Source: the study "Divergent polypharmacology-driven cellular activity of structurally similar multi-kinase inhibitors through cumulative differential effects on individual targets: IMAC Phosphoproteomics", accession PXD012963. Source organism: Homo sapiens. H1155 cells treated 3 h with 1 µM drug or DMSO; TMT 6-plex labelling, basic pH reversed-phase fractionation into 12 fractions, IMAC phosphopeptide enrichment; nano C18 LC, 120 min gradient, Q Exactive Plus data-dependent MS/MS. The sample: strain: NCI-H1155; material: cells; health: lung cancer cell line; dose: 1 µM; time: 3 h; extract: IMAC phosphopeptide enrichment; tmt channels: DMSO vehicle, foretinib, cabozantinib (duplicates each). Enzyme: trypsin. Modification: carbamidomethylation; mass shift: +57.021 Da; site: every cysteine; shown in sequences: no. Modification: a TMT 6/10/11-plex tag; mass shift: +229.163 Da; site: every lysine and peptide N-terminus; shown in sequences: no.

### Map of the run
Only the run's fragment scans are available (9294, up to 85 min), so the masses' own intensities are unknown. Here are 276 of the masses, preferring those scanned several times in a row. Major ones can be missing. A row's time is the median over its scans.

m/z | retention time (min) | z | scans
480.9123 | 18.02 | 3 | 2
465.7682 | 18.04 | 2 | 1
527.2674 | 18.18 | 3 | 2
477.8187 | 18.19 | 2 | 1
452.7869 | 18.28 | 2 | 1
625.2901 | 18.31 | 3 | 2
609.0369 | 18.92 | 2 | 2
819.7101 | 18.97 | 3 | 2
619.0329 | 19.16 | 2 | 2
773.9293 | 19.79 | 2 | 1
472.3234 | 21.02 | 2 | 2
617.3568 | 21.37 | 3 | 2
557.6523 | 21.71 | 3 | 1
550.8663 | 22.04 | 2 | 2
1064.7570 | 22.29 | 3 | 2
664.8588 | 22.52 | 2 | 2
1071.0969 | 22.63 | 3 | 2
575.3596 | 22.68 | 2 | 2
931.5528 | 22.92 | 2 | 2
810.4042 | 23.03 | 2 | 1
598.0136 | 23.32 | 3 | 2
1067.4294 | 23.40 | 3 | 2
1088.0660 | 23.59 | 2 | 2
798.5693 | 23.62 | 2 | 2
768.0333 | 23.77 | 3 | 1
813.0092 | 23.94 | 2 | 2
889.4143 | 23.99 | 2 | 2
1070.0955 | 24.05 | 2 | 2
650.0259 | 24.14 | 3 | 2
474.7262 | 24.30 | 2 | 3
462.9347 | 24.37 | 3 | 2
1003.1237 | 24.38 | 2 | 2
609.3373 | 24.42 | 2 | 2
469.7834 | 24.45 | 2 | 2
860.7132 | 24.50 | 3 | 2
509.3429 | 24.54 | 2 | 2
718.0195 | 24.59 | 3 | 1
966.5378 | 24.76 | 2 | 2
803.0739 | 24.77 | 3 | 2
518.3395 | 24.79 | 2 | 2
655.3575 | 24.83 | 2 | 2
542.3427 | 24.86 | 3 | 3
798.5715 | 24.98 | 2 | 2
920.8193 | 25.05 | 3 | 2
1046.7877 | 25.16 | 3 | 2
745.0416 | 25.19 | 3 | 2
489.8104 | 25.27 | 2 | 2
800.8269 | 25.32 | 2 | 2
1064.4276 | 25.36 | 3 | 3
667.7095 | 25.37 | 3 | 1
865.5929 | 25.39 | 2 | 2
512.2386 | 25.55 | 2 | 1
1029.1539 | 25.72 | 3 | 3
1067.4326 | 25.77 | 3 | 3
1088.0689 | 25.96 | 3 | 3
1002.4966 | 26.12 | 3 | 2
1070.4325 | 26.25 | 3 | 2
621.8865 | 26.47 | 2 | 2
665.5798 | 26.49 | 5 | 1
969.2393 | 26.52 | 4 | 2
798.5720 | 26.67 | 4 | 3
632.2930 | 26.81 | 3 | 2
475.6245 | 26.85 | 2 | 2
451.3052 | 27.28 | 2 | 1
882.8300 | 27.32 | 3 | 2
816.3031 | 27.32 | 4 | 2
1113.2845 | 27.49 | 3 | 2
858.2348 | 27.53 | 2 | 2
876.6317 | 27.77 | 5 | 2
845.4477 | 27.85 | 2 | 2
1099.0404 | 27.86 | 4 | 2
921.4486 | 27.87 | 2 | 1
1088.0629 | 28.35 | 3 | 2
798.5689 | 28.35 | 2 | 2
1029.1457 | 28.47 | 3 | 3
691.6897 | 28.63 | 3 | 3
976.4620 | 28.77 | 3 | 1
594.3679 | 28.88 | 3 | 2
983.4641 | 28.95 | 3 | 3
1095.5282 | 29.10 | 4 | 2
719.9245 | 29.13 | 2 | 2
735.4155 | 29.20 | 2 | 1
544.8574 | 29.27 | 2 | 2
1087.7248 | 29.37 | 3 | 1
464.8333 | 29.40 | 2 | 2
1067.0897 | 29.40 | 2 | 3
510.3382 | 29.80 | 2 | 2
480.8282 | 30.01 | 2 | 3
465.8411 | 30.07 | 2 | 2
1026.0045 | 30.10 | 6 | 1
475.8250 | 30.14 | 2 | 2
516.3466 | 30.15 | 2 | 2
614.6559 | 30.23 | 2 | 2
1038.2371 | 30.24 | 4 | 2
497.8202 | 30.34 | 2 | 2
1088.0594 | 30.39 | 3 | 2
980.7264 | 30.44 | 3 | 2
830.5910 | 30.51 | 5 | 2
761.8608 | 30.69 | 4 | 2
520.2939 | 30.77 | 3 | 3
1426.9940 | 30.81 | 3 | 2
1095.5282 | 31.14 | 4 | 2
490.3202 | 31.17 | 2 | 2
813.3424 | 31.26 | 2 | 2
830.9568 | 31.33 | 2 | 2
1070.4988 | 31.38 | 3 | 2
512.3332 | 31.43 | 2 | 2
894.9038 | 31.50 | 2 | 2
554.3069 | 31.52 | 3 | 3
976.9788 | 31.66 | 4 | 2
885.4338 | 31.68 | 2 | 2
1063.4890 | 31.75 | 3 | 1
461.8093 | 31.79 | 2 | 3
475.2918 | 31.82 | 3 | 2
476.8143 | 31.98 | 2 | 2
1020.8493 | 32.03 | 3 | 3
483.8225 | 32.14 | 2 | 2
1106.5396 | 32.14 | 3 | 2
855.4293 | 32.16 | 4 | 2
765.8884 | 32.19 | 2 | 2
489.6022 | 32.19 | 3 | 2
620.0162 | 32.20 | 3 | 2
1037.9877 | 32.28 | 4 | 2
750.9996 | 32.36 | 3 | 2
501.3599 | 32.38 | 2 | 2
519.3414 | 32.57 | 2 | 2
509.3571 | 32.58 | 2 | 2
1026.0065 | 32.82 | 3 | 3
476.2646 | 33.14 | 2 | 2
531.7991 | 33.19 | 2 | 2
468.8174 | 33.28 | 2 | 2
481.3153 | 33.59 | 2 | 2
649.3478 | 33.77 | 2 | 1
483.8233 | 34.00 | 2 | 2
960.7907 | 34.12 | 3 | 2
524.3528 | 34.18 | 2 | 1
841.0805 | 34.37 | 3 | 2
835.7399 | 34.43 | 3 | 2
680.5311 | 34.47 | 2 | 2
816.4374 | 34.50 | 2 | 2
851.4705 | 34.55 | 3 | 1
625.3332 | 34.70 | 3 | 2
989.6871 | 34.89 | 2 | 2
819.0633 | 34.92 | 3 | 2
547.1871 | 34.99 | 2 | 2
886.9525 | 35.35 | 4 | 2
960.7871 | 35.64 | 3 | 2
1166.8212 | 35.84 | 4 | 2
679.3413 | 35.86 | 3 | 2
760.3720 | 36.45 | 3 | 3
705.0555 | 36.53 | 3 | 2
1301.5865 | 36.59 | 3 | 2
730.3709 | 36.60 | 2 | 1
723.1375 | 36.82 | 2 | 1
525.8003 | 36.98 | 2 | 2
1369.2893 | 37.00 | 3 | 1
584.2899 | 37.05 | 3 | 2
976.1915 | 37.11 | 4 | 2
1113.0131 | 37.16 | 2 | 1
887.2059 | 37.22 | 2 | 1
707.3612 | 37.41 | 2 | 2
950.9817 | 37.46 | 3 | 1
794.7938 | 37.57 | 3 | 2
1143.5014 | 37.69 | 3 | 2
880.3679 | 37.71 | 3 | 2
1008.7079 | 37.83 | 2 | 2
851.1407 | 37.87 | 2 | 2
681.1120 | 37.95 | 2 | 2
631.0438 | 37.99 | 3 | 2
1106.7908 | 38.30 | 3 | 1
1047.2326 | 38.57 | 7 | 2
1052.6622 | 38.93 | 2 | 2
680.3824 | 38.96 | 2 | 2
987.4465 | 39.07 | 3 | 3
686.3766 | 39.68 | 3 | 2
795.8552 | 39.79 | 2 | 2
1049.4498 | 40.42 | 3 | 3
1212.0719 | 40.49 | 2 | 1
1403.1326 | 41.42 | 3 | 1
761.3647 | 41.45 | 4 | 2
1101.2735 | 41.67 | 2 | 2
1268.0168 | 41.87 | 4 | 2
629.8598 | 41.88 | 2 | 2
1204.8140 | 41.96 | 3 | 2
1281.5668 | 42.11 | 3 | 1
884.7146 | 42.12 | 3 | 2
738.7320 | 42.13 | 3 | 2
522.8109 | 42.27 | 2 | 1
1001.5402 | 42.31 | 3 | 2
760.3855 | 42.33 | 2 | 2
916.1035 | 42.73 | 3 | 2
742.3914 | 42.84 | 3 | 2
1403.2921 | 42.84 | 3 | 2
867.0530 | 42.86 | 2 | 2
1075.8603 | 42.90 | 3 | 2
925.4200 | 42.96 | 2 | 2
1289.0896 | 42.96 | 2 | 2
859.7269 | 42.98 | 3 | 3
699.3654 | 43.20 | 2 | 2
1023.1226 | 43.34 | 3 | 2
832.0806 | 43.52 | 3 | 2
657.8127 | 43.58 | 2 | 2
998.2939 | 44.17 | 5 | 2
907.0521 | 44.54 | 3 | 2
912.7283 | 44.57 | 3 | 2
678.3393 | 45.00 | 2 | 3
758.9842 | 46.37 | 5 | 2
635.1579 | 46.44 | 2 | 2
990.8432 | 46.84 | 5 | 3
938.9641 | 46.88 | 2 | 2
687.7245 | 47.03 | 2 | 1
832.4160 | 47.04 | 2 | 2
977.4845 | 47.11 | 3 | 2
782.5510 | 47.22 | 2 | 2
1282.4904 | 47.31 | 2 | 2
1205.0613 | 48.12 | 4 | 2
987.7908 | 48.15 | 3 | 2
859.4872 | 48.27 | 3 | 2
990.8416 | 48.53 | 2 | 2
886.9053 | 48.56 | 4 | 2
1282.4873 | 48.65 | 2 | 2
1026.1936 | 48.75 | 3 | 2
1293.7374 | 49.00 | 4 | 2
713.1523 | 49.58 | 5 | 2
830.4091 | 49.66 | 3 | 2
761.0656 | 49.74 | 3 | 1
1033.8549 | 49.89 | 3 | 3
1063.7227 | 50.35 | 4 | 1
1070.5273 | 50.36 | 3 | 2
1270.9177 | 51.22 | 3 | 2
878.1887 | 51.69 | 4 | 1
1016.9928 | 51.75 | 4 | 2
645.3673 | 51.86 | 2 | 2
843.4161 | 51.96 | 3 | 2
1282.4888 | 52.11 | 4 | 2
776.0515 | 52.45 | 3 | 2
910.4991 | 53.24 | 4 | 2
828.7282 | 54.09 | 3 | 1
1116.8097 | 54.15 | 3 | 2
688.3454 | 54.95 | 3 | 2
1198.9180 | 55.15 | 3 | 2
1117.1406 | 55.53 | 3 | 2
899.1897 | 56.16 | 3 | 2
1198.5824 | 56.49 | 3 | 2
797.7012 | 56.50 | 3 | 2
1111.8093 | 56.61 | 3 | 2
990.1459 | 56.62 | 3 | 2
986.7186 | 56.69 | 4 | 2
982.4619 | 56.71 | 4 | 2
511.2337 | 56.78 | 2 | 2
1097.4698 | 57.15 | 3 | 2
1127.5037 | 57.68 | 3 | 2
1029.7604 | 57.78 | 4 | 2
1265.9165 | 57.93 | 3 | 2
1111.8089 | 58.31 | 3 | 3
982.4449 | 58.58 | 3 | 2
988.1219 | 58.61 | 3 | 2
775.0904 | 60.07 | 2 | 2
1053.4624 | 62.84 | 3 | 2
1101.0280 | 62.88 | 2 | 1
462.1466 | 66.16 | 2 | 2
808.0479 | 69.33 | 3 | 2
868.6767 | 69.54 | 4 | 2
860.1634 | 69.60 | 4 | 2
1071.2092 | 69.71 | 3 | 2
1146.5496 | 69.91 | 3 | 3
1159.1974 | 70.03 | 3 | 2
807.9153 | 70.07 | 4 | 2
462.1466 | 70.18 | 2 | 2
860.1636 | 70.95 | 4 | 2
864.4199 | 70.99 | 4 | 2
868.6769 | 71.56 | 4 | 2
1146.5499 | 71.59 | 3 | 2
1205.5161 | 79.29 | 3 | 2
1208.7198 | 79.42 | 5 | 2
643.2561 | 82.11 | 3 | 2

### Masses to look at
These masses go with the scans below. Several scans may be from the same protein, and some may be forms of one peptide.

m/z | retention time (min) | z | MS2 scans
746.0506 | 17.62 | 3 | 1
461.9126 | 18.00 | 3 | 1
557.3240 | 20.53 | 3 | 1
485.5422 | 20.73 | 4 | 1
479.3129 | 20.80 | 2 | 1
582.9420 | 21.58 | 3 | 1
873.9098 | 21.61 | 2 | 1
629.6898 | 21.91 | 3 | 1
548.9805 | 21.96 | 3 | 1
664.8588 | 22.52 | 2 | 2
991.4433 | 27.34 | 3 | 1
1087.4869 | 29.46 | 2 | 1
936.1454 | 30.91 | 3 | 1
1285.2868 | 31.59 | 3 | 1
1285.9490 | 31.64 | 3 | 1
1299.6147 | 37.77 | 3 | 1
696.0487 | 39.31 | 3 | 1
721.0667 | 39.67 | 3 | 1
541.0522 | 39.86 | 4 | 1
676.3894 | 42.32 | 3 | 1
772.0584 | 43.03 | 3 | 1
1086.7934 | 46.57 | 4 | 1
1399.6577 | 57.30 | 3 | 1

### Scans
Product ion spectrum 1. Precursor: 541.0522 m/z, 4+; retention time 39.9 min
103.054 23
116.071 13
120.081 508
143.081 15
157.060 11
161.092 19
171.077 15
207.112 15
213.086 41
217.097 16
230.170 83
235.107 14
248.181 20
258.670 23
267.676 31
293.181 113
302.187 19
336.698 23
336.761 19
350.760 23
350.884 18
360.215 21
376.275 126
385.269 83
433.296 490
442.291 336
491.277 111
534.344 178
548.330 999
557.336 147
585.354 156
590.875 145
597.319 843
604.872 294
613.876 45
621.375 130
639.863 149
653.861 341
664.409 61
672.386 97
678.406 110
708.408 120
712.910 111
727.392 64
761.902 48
Candidates:
1. KLS(ph)NPDIFSSTGK, probability 99%
Protein: Microtubule-associated serine/threonine-protein kinase 2 (MAST2, Q6P0Q8)
Peak labels: y1 376.275; y2 433.296; y3 534.344; y3++ 267.676; y4 621.375; y5 708.408; b2++ 350.760; b4++ 491.277; b6++ 597.319; b7++ 653.861; b8++ 727.392; y3-H2O++ 258.670; y4-H2O++ 302.187; b3-H3PO4++ 385.269; b4-H3PO4++ 442.291; b6-H3PO4++ 548.330; b7-H3PO4++ 604.872; b8-H3PO4++ 678.406; b9-H2O++ 761.902; int FS-CO 207.112; int PD 213.086; int FS-H2O 217.097; int FS 235.107; imm(F) 120.081; whole tag 230.170

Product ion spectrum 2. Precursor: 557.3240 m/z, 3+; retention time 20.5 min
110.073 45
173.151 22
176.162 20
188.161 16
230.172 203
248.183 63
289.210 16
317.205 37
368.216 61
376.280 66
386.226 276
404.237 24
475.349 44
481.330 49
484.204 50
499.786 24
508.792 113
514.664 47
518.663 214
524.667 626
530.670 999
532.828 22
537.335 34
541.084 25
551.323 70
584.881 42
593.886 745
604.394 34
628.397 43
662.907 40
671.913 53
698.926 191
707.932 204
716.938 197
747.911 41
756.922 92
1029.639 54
Candidates:
1. SS(ph)PQKEVK, probability 99%
Protein: Ubiquitin carboxyl-terminal hydrolase 14 (USP14, P54578)
Peak labels: y1 376.280; y2 475.349; y3 604.394; y4++ 481.330; y6++ 593.886; b1 317.205; b2 484.204; y6-H2O++ 584.881; y7-H3PO4++ 628.397; b2-H3PO4 386.226; a1 289.210; prec-H3PO4+++ 524.667; prec-H2O+++ 551.323; whole tag 230.172

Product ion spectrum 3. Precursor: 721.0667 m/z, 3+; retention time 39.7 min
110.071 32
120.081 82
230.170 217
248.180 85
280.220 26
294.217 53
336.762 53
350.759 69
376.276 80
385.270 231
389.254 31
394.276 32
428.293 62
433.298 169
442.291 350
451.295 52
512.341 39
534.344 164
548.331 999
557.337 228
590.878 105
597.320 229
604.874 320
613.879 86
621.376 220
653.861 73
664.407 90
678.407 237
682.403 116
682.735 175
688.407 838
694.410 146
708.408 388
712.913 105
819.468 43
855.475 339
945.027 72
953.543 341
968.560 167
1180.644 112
The same neutral mass as scan 1, at another charge and at about the same time. Shared peaks include scan 1's b2++, b6++, b7++, y1, y2, y3, y4 and y5.
Candidates:
1. KLS(ph)NPDIFSSTGK, probability 99%
Protein: Microtubule-associated serine/threonine-protein kinase 2 (MAST2, Q6P0Q8)
Peak labels: y1 376.276; y2 433.298; y3 534.344; y4 621.376; y5 708.408; y6 855.475; y7 968.560; y9 1180.644; b1++ 294.217; b2++ 350.759; b6++ 597.320; b7++ 653.861; b3-H3PO4++ 385.270; b4-H3PO4++ 442.291; b6-H3PO4++ 548.331; b7-H3PO4++ 604.874; b8-H3PO4++ 678.407; prec-H3PO4+++ 688.407; imm(F) 120.081; whole tag 230.170

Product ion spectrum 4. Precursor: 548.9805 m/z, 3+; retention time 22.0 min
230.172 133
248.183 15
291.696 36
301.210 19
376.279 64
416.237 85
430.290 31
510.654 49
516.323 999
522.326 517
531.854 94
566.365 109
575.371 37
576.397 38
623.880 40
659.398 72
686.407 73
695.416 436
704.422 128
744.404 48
Candidates:
1. ADS(ph)KESLK, probability 80%
2. none of these, probability 20%
Protein: Microtubule-associated protein 1A (MAP1A, P78559), if the peptide is right
Peak labels: y1 376.279; y3 576.397; y5++ 531.854; b1 301.210; b2 416.237; y6-H3PO4++ 566.365; y7-H3PO4++ 623.880; prec-H3PO4+++ 516.323; whole tag 230.172

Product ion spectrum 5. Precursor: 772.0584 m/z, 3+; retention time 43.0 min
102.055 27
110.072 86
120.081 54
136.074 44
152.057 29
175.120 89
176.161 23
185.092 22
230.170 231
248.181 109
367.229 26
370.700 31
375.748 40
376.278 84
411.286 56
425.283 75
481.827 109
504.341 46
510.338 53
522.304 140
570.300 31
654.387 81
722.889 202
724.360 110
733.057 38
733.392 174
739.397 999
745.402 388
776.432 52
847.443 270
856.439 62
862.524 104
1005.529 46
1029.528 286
Candidates:
1. YKVLGSSNS(ph)DSDLFSR isolated at M+1, probability 70%
2. YKVLGSS(ph)NSDSDLFSR isolated at M+1, probability 10%
3. YKVLGS(ph)SNSDSDLFSR isolated at M+1, probability 10%
The fragments leave the site open.
Protein: Tau-tubulin kinase 2 (TTBK2, Q6IQ55)
Peak labels, assuming the first: y1 175.120; y4 522.304; y6 724.360; b2++ 375.748; b3++ 425.283; b4++ 481.827; b5++ 510.338; b8++ 654.387; b2-NH3++ 367.229; b12-H3PO4++ 847.443; imm(F) 120.081; imm(Y) 136.074; whole tag 230.170

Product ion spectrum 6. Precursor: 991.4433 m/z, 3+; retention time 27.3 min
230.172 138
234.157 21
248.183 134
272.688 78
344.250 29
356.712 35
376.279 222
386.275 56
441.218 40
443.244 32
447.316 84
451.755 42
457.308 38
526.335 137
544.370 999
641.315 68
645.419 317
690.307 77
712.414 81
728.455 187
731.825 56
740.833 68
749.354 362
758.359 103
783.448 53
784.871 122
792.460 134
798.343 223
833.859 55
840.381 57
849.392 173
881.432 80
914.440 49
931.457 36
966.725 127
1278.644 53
Candidates:
1. RAS(ph)WAS(ph)ENGETDAEGTQM(ox)TPAK isolated at M+1, probability 80%
2. RAS(ph)WASENGET(ph)DAEGTQM(ox)TPAK isolated at M+1, probability 5%
The fragments leave the site open.
Protein: General transcription factor 3C polypeptide 1 (GTF3C1, Q12789)
Peak labels, assuming the first: y1 376.279; y2 447.316; y3 544.370; y3++ 272.688; y4 645.419; y5 792.460; b1 386.275; b2 457.308; b5 881.432; b5++ 441.218; y5-CH4SO 728.455; y6-H2O++ 451.755; b3-H3PO4 526.335; b4-H3PO4 712.414; b4-H3PO4++ 356.712; b5-H3PO4 783.448; b10-H3PO4++ 690.307; b11-H3PO4++ 740.833; b12-H3PO4++ 798.343; b13-H3PO4++ 833.859; whole tag 230.172

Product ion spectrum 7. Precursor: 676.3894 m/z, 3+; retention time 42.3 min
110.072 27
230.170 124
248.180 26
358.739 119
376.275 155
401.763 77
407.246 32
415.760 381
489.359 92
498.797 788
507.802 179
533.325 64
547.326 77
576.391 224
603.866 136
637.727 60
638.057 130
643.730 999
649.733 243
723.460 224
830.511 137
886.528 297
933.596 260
Candidates:
1. KENPS(ph)PLFSIK, probability 99%
Protein: PHD and RING finger domain-containing protein 1 (PHRF1, Q9P1Y6)
Peak labels: y1 376.275; y2 489.359; y3 576.391; y4 723.460; y6 933.596; b2++ 358.739; b3 830.511; b3++ 415.760; b3-NH3++ 407.246; b5-H3PO4++ 498.797; b6-H3PO4++ 547.326; b7-H3PO4++ 603.866; prec-H3PO4+++ 643.730; whole tag 230.170

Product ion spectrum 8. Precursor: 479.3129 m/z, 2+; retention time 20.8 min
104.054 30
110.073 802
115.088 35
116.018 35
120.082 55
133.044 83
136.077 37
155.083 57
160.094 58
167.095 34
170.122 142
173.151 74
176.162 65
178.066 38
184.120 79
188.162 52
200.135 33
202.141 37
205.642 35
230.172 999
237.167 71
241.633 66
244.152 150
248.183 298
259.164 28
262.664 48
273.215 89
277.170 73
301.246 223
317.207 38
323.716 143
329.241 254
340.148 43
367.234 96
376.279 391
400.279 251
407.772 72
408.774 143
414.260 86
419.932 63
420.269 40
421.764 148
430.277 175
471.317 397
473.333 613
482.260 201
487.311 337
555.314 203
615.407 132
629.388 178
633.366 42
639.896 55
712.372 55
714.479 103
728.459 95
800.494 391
Candidates:
1. VAAVGRR, probability 65%
2. none of these, probability 35%
Protein: Long-chain fatty acid transport protein 2 (SLC27A2, O14975), if the peptide is right
Peak labels: y4 487.311; y6 629.388; b1 329.241; b2 400.279; b3 471.317; a1 301.246; whole tag 230.172

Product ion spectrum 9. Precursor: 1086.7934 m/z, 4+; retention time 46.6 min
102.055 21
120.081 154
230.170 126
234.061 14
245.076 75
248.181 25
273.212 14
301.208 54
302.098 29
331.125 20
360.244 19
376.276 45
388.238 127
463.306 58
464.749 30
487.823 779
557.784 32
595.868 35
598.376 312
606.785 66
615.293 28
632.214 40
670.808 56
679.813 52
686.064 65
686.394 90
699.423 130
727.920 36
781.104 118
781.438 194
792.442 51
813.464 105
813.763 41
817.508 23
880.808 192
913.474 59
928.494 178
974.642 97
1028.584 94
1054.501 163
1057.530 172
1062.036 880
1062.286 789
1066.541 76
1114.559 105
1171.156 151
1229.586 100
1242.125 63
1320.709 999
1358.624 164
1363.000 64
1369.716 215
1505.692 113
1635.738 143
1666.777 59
Candidates:
1. ASPITNDGEDEFVPSDGLDKDEYTFS(ph)PGKSK isolated at M+2, probability 98%
Protein: DNA topoisomerase 2-beta (TOP2B, Q02880)
Peak labels: y1 376.276; y2 463.306; y5 974.642; y5++ 487.823; y15+++ 813.763; y18+++ 913.474; b1 301.208; b2 388.238; b4 598.376; b5 699.423; b6 813.464; b7 928.494; b9 1114.559; b10 1229.586; b11 1358.624; b12 1505.692; y7-H3PO4++ 595.868; y9-H3PO4++ 727.920; y10-H3PO4++ 792.442; y12-H3PO4++ 1028.584; y15-H3PO4++ 1171.156; y18-H3PO4++ 1320.709; a1 273.212; a2 360.244; int ED 245.076; int DGE 302.098; int TND 331.125; imm(E) 102.055; imm(F) 120.081; whole tag 230.170

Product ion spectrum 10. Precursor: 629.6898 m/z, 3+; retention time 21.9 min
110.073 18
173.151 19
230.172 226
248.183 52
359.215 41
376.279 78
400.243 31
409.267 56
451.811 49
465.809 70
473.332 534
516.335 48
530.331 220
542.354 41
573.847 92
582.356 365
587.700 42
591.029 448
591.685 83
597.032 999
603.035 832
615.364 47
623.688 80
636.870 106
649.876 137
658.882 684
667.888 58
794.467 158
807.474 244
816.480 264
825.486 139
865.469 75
Candidates:
1. ETKLESTS(ph)PK, probability 90%
2. ETKLEST(ph)SPK, probability 5%
The fragments leave the site open.
Protein: Protein ENL (MLLT1, Q03111)
Peak labels, assuming the first: y1 376.279; y2 473.332; b1 359.215; b3++ 409.267; b4++ 465.809; b5++ 530.331; b6++ 573.847; y3-H3PO4 542.354; b7-H2O++ 615.364; b8-H3PO4++ 658.882; prec-H3PO4+++ 597.032; prec-H2O+++ 623.688; whole tag 230.172

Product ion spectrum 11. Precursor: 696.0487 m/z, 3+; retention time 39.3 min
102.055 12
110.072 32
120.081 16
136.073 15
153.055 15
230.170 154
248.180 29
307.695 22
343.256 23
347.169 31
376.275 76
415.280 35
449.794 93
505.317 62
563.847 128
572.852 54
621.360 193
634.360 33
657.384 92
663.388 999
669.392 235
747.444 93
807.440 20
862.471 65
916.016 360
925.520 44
Candidates:
1. LEKS(ph)IDDLEEK, probability 99%
Protein: Isoform 2 of Tropomyosin alpha-1 chain (TPM1, P09493-2) (or a close relative)
Peak labels: y1 376.275; y2 505.317; y3 634.360; y4 747.444; y5 862.471; b1 343.256; b3++ 415.280; b4-H3PO4++ 449.794; b6-H3PO4++ 563.847; b7-H3PO4++ 621.360; prec-H3PO4+++ 663.388; imm(E) 102.055; whole tag 230.170

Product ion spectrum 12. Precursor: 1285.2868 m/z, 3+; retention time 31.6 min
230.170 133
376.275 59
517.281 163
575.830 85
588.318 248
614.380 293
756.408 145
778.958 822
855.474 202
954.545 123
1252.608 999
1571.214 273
Candidates:
1. GTEAPAVVT(ph)EEEDDDEETAPPVIAPRPDHTK, probability 50%
2. GTEAPAVVTEEEDDDEET(ph)APPVIAPRPDHTK, probability 40%
The fragments leave the site open.
Protein: Serine/threonine-protein kinase PAK 2 (PAK2, Q13177)
Peak labels, assuming the first: y1 376.275; y3 614.380; y8++ 575.830; y12++ 778.958; b3 517.281; b4 588.318; b6 756.408; b7 855.474; b8 954.545; whole tag 230.170

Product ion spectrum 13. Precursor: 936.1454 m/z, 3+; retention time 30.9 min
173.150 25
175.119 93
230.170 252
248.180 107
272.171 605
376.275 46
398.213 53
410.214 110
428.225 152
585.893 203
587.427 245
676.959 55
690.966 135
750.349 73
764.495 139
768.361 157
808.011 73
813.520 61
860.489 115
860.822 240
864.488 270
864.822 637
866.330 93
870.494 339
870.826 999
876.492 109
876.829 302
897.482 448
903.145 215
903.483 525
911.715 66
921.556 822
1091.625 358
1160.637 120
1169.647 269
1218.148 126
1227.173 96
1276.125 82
Candidates:
1. KPEKPLFSSAS(ph)PQDSS(ph)PR isolated at M+1, probability 85%
2. KPEKPLFSSAS(ph)PQDS(ph)SPR isolated at M+1, probability 10%
The fragments leave the site open.
Protein: Nuclear factor 1 B-type (NFIB, O00712)
Peak labels, assuming the first: y1 175.119; y2 272.171; y7 866.330; b1 587.427; b3 813.520; b4++ 585.893; b6++ 690.966; b7++ 764.495; b8++ 808.011; y4-H3PO4 428.225; y7-H3PO4 768.361; b11-H3PO4++ 921.556; b14-H3PO4++ 1091.625; prec-H3PO4+++ 903.145; whole tag 230.170; prec-H3PO4+++ isotope 903.483

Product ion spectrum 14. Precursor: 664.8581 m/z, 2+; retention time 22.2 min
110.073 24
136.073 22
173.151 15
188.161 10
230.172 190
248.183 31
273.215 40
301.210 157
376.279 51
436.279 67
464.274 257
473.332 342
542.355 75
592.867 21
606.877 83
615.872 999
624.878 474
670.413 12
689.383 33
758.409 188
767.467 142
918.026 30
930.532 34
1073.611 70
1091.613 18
Candidates:
1. AYPQS(ph)PK, probability 99%
Protein: MAP7 domain-containing protein 2 (MAP7D2, Q96T17)
Peak labels: y1 376.279; y2 473.332; b1 301.210; b2 464.274; b4 689.383; y3-H3PO4 542.355; y4-H3PO4 670.413; y5-H3PO4 767.467; y6-H3PO4 930.532; b5-H3PO4 758.409; a1 273.215; a2 436.279; prec-H3PO4++ 615.872; whole tag 230.172

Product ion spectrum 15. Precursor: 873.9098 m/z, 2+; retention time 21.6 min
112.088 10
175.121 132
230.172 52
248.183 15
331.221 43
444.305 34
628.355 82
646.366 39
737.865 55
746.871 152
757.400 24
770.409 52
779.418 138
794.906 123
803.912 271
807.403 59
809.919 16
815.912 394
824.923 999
Candidates:
1. TLSDES(ph)ICSNRR, probability 40%
2. TLSDESICS(ph)NRR, probability 30%
3. TLS(ph)DESICSNRR, probability 15%
The fragments leave the site open.
Protein: Signal-induced proliferation-associated 1-like protein 2 (SIPA1L2, Q9P2F8)
Peak labels, assuming the first: y1 175.121; b1 331.221; b2 444.305; b4 646.366; b4-H2O 628.355; b5-H2O 757.400; b11-H3PO4++ 737.865; prec-H3PO4++ 824.923; imm(R-NH3) 112.088; whole tag 230.172

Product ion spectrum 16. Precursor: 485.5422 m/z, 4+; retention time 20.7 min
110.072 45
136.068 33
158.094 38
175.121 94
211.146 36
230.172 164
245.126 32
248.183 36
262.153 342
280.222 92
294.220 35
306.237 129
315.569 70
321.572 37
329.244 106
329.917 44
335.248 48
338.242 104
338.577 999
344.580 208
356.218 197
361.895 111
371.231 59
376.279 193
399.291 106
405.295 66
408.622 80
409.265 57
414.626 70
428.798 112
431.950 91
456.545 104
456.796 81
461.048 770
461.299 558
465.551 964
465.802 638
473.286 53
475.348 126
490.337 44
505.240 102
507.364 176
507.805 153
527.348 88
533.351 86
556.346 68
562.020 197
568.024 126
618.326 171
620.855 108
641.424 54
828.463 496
Candidates:
1. KKS(ph)PIINESR, probability 99%
Protein: Serine/threonine-protein kinase PRP4 homolog (PRP4K, Q13523)
Peak labels: y1 175.121; y2 262.153; y4 505.240; y5 618.326; y7 828.463; b1++ 294.220; b2+++ 315.569; b3++ 556.346; b3+++ 371.231; y1-NH3 158.094; y2-NH3 245.126; b3-H3PO4++ 507.364; prec-H3PO4++++ 461.048; whole tag 230.172; prec-H3PO4++++ isotope 461.299

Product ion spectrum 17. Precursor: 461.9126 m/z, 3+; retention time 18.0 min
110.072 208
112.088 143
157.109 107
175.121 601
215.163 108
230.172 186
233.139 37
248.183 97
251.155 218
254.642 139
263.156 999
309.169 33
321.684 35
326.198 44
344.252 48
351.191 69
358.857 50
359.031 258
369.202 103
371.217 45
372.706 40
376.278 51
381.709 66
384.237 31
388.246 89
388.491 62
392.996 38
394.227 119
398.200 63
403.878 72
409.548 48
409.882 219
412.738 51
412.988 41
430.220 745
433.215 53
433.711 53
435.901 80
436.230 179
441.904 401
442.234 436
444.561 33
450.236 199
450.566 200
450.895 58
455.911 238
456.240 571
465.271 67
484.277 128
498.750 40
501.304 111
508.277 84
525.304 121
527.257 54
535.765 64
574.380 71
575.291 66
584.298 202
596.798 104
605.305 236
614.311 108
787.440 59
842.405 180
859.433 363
Candidates:
1. RDWGDHGRR, probability 85%
2. none of these, probability 15%
Protein: Scaffold attachment factor B1 (SAFB, Q15424)
Peak labels: y1 175.121; y3 388.246; y4 525.304; y4++ 263.156; b2 501.304; b2++ 251.155; b4++ 372.706; b5 859.433; b5++ 430.220; b6++ 498.750; b7++ 527.257; y1-H2O 157.109; y3-NH3 371.217; y4-NH3 508.277; y4-NH3++ 254.642; y7-H2O++ 433.215; y7-NH3++ 433.711; b2-NH3 484.277; b5-NH3 842.405; b8-NH3++ 596.798; prec-H2O+++ 455.911; prec-NH3+++ 456.240; int HGR 351.191; imm(H) 110.072; imm(R-NH3) 112.088; whole tag 230.172

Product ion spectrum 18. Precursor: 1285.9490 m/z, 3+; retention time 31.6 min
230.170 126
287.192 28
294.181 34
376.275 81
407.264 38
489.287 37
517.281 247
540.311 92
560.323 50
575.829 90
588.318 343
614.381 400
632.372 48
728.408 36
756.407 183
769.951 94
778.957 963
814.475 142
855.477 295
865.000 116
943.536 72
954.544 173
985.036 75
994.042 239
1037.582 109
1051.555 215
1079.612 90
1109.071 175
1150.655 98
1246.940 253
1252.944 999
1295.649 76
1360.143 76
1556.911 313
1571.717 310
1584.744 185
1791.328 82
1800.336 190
Candidates:
1. GTEAPAVVT(ph)EEEDDDEETAPPVIAPRPDHTK isolated at M+2, probability 99%
Protein: Serine/threonine-protein kinase PAK 2 (PAK2, Q13177)
Peak labels: y1 376.275; y3 614.381; y7 1079.612; y7++ 540.311; y8 1150.655; y8++ 575.829; y9++ 632.372; y12 1556.911; y12++ 778.957; y13++ 814.475; y14++ 865.000; y16++ 994.042; y17++ 1051.555; y18++ 1109.071; y22++ 1360.143; b1 287.192; b3 517.281; b4 588.318; b6 756.407; b7 855.477; b8 954.544; y12-H2O++ 769.951; y16-H2O++ 985.036; b9-H3PO4 1037.582; a3 489.287; a4 560.323; a6 728.408; int PPV 294.181; int PPVI 407.264; whole tag 230.170

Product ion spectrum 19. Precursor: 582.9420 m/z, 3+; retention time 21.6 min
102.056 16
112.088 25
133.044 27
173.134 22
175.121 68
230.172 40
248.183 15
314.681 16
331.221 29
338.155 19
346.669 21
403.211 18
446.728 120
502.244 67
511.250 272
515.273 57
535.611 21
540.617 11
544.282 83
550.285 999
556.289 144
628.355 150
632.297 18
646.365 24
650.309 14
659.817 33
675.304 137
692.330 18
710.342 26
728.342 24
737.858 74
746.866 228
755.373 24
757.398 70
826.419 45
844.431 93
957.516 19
Candidates:
1. TLS(ph)DESICSNRR, probability 80%
2. T(ph)LSDESICSNRR, probability 15%
The fragments leave the site open.
Protein: Signal-induced proliferation-associated 1-like protein 2 (SIPA1L2, Q9P2F8)
Peak labels, assuming the first: y1 175.121; y5 692.330; y5++ 346.669; y6++ 403.211; y7++ 446.728; y8++ 511.250; b1 331.221; y4-NH3 515.273; y5-NH3 675.304; y5-NH3++ 338.155; y8-H2O++ 502.244; y11-H3PO4++ 659.817; b4-H3PO4 628.355; b5-H3PO4 757.398; b6-H3PO4 844.431; b7-H3PO4 957.516; prec-H3PO4+++ 550.285; imm(E) 102.056; imm(R-NH3) 112.088; imm(C(cam)) 133.044; whole tag 230.172

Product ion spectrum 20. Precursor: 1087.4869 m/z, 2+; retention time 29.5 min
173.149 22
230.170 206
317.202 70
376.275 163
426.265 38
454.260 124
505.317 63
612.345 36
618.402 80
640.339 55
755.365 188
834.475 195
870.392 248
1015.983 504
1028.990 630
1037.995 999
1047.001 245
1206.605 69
Candidates:
1. SHWDDSTS(ph)DSELEK, probability 45%
2. SHWDDS(ph)TSDSELEK, probability 35%
3. SHWDDST(ph)SDSELEK, probability 15%
The fragments leave the site open.
Protein: Microtubule-associated protein 1A (MAP1A, P78559)
Peak labels, assuming the first: y1 376.275; y2 505.317; y3 618.402; y5 834.475; b1 317.202; b2 454.260; b3 640.339; b4 755.365; b5 870.392; y9-H3PO4 1206.605; a2 426.265; a3 612.345; whole tag 230.170

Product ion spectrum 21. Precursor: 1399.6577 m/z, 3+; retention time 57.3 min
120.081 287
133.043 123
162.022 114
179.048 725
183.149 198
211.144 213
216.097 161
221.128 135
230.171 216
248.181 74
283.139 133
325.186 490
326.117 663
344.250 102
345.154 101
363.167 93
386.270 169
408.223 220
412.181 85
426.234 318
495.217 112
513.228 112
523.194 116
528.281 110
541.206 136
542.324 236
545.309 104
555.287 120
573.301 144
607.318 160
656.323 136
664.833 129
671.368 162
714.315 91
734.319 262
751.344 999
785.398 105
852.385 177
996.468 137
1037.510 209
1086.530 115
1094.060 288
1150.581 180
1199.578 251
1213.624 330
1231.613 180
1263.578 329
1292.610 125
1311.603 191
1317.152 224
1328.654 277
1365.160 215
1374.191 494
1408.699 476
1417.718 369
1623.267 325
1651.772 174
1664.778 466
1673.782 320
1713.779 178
Candidates:
1. RSS(ph)ENLSLDDCNKNLIEGFNSPGQETPLNTFC isolated at M+2, probability 55%
2. RS(ph)SENLSLDDCNKNLIEGFNSPGQETPLNTFC isolated at M+2, probability 40%
The fragments leave the site open.
Protein: MAP7 domain-containing protein 2 (MAP7D2, Q96T17)
Peak labels, assuming the first: y1 179.048; y2 326.117; y4 541.206; y6 751.344; y7 852.385; y11 1263.578; y28++ 1713.779; b1 386.270; b6 996.468; b9 1311.603; b9++ 656.323; b14++ 1086.530; b16++ 1199.578; b18++ 1292.610; y4-H2O 523.194; y6-NH3 734.319; b3-H3PO4 542.324; b4-H3PO4 671.368; b5-H3PO4 785.398; b9-H3PO4 1213.624; b9-H3PO4++ 607.318; b10-H3PO4 1328.654; b10-H3PO4++ 664.833; b14-H3PO4++ 1037.510; b15-H3PO4++ 1094.060; b19-H3PO4++ 1317.152; b20-H3PO4++ 1374.191; b21-H3PO4++ 1417.718; b25-H3PO4++ 1623.267; int PL-CO 183.149; int PL 211.144; int NT 216.097; int PGQ 283.139; int PLN 325.186; int NTF-H2O 345.154; int NTF 363.167; int PGQE 412.181; int TPLN 426.234; int PGQET 513.228; int PLNTF 573.301; imm(F) 120.081; imm(C(cam)) 133.043; whole tag 230.171

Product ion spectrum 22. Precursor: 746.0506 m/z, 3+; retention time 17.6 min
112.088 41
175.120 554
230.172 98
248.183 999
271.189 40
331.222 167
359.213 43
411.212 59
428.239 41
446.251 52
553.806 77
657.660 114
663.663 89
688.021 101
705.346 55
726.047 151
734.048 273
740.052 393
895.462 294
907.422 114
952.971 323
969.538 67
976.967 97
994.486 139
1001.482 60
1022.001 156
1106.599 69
Candidates:
1. TWFQEYM(ox)NSKDRR isolated at M+1, probability 25%
2. none of these, probability 75%
Protein: Nuclear pore complex protein Nup93 (NUP93, Q8N1F7), if the peptide is right
Peak labels: y1 175.120; y3 446.251; b1 331.222; b10++ 895.462; b11++ 952.971; y3-H2O 428.239; prec-NH3+++ 740.052; imm(R-NH3) 112.088; whole tag 230.172

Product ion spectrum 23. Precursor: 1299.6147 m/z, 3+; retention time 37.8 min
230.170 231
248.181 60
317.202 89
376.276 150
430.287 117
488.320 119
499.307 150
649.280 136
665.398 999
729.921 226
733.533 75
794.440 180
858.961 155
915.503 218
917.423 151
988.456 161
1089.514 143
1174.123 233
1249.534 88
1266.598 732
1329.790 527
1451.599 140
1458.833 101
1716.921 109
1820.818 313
Candidates:
1. SIS(ph)CEEATCSDTSESILEEEPQENQKK isolated at M+1, probability 99%
Protein: Unconventional prefoldin RPB5 interactor 1 (URI1, O94763)
Peak labels: y1 376.276; y2 733.533; y4++ 488.320; y7 1329.790; y7++ 665.398; y8 1458.833; y8++ 729.921; y9++ 794.440; y10 1716.921; y10++ 858.961; y11++ 915.503; y16++ 1174.123; b1 317.202; b2 430.287; b3-H3PO4 499.307; b6-H3PO4 917.423; b7-H3PO4 988.456; b8-H3PO4 1089.514; b9-H3PO4 1249.534; b11-H3PO4 1451.599; whole tag 230.170

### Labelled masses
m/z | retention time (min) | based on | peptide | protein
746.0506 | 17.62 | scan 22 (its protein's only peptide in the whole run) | TWFQEYM(ox)NSKDRR isolated at M+1 (only a guess) | NUP93, if the peptide is right (rests on one peptide)
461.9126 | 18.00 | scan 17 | RDWGDHGRR | SAFB
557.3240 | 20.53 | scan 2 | SS(ph)PQKEVK | USP14
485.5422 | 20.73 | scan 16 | KKS(ph)PIINESR | PRP4K
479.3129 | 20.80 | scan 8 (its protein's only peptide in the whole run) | VAAVGRR (uncertain) | SLC27A2, if the peptide is right (rests on one peptide)
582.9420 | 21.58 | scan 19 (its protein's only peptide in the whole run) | TLS(ph)DESICSNRR (site uncertain) | SIPA1L2 (rests on one peptide)
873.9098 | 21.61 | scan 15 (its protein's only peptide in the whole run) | TLSDES(ph)ICSNRR (site uncertain) | SIPA1L2 (rests on one peptide)
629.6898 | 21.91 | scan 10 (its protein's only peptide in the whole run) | ETKLESTS(ph)PK (site uncertain) | MLLT1 (rests on one peptide)
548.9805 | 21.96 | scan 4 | ADS(ph)KESLK (uncertain) | MAP1A, if the peptide is right
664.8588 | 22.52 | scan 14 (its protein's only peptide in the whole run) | AYPQS(ph)PK | MAP7D2 (rests on one peptide)
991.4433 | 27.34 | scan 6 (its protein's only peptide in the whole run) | RAS(ph)WAS(ph)ENGETDAEGTQM(ox)TPAK isolated at M+1 (site uncertain) | GTF3C1 (rests on one peptide)
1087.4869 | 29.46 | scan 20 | SHWDDSTS(ph)DSELEK (site uncertain) | MAP1A
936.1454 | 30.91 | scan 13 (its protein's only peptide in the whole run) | KPEKPLFSSAS(ph)PQDSS(ph)PR isolated at M+1 (site uncertain) | NFIB (rests on one peptide)
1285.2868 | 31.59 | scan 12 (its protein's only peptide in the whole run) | GTEAPAVVT(ph)EEEDDDEETAPPVIAPRPDHTK (site uncertain) | PAK2 (rests on one peptide)
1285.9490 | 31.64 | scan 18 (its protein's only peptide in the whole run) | GTEAPAVVT(ph)EEEDDDEETAPPVIAPRPDHTK isolated at M+2 | PAK2 (rests on one peptide)
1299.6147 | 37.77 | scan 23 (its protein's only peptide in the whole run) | SIS(ph)CEEATCSDTSESILEEEPQENQKK isolated at M+1 | URI1 (rests on one peptide)
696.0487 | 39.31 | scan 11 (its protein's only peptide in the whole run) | LEKS(ph)IDDLEEK | TPM1 (or a close relative) (rests on one peptide)
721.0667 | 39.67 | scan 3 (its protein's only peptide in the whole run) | KLS(ph)NPDIFSSTGK | MAST2 (rests on one peptide)
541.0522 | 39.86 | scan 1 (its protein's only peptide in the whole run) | KLS(ph)NPDIFSSTGK | MAST2 (rests on one peptide)
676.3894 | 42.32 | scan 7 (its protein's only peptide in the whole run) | KENPS(ph)PLFSIK | PHRF1 (rests on one peptide)
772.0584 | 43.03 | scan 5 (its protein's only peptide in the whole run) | YKVLGSSNS(ph)DSDLFSR isolated at M+1 (site uncertain) | TTBK2 (rests on one peptide)
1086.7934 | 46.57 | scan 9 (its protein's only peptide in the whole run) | ASPITNDGEDEFVPSDGLDKDEYTFS(ph)PGKSK isolated at M+2 | TOP2B (rests on one peptide)
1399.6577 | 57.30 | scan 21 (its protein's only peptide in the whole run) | RSS(ph)ENLSLDDCNKNLIEGFNSPGQETPLNTFC isolated at M+2 (site uncertain) | MAP7D2 (rests on one peptide)

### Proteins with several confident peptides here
- Scans 14 and 21: 2 peptides of MAP7 domain-containing protein 2 (MAP7D2, Q96T17). These scans cover residues 300-306 and 701-732 of its 732 residues.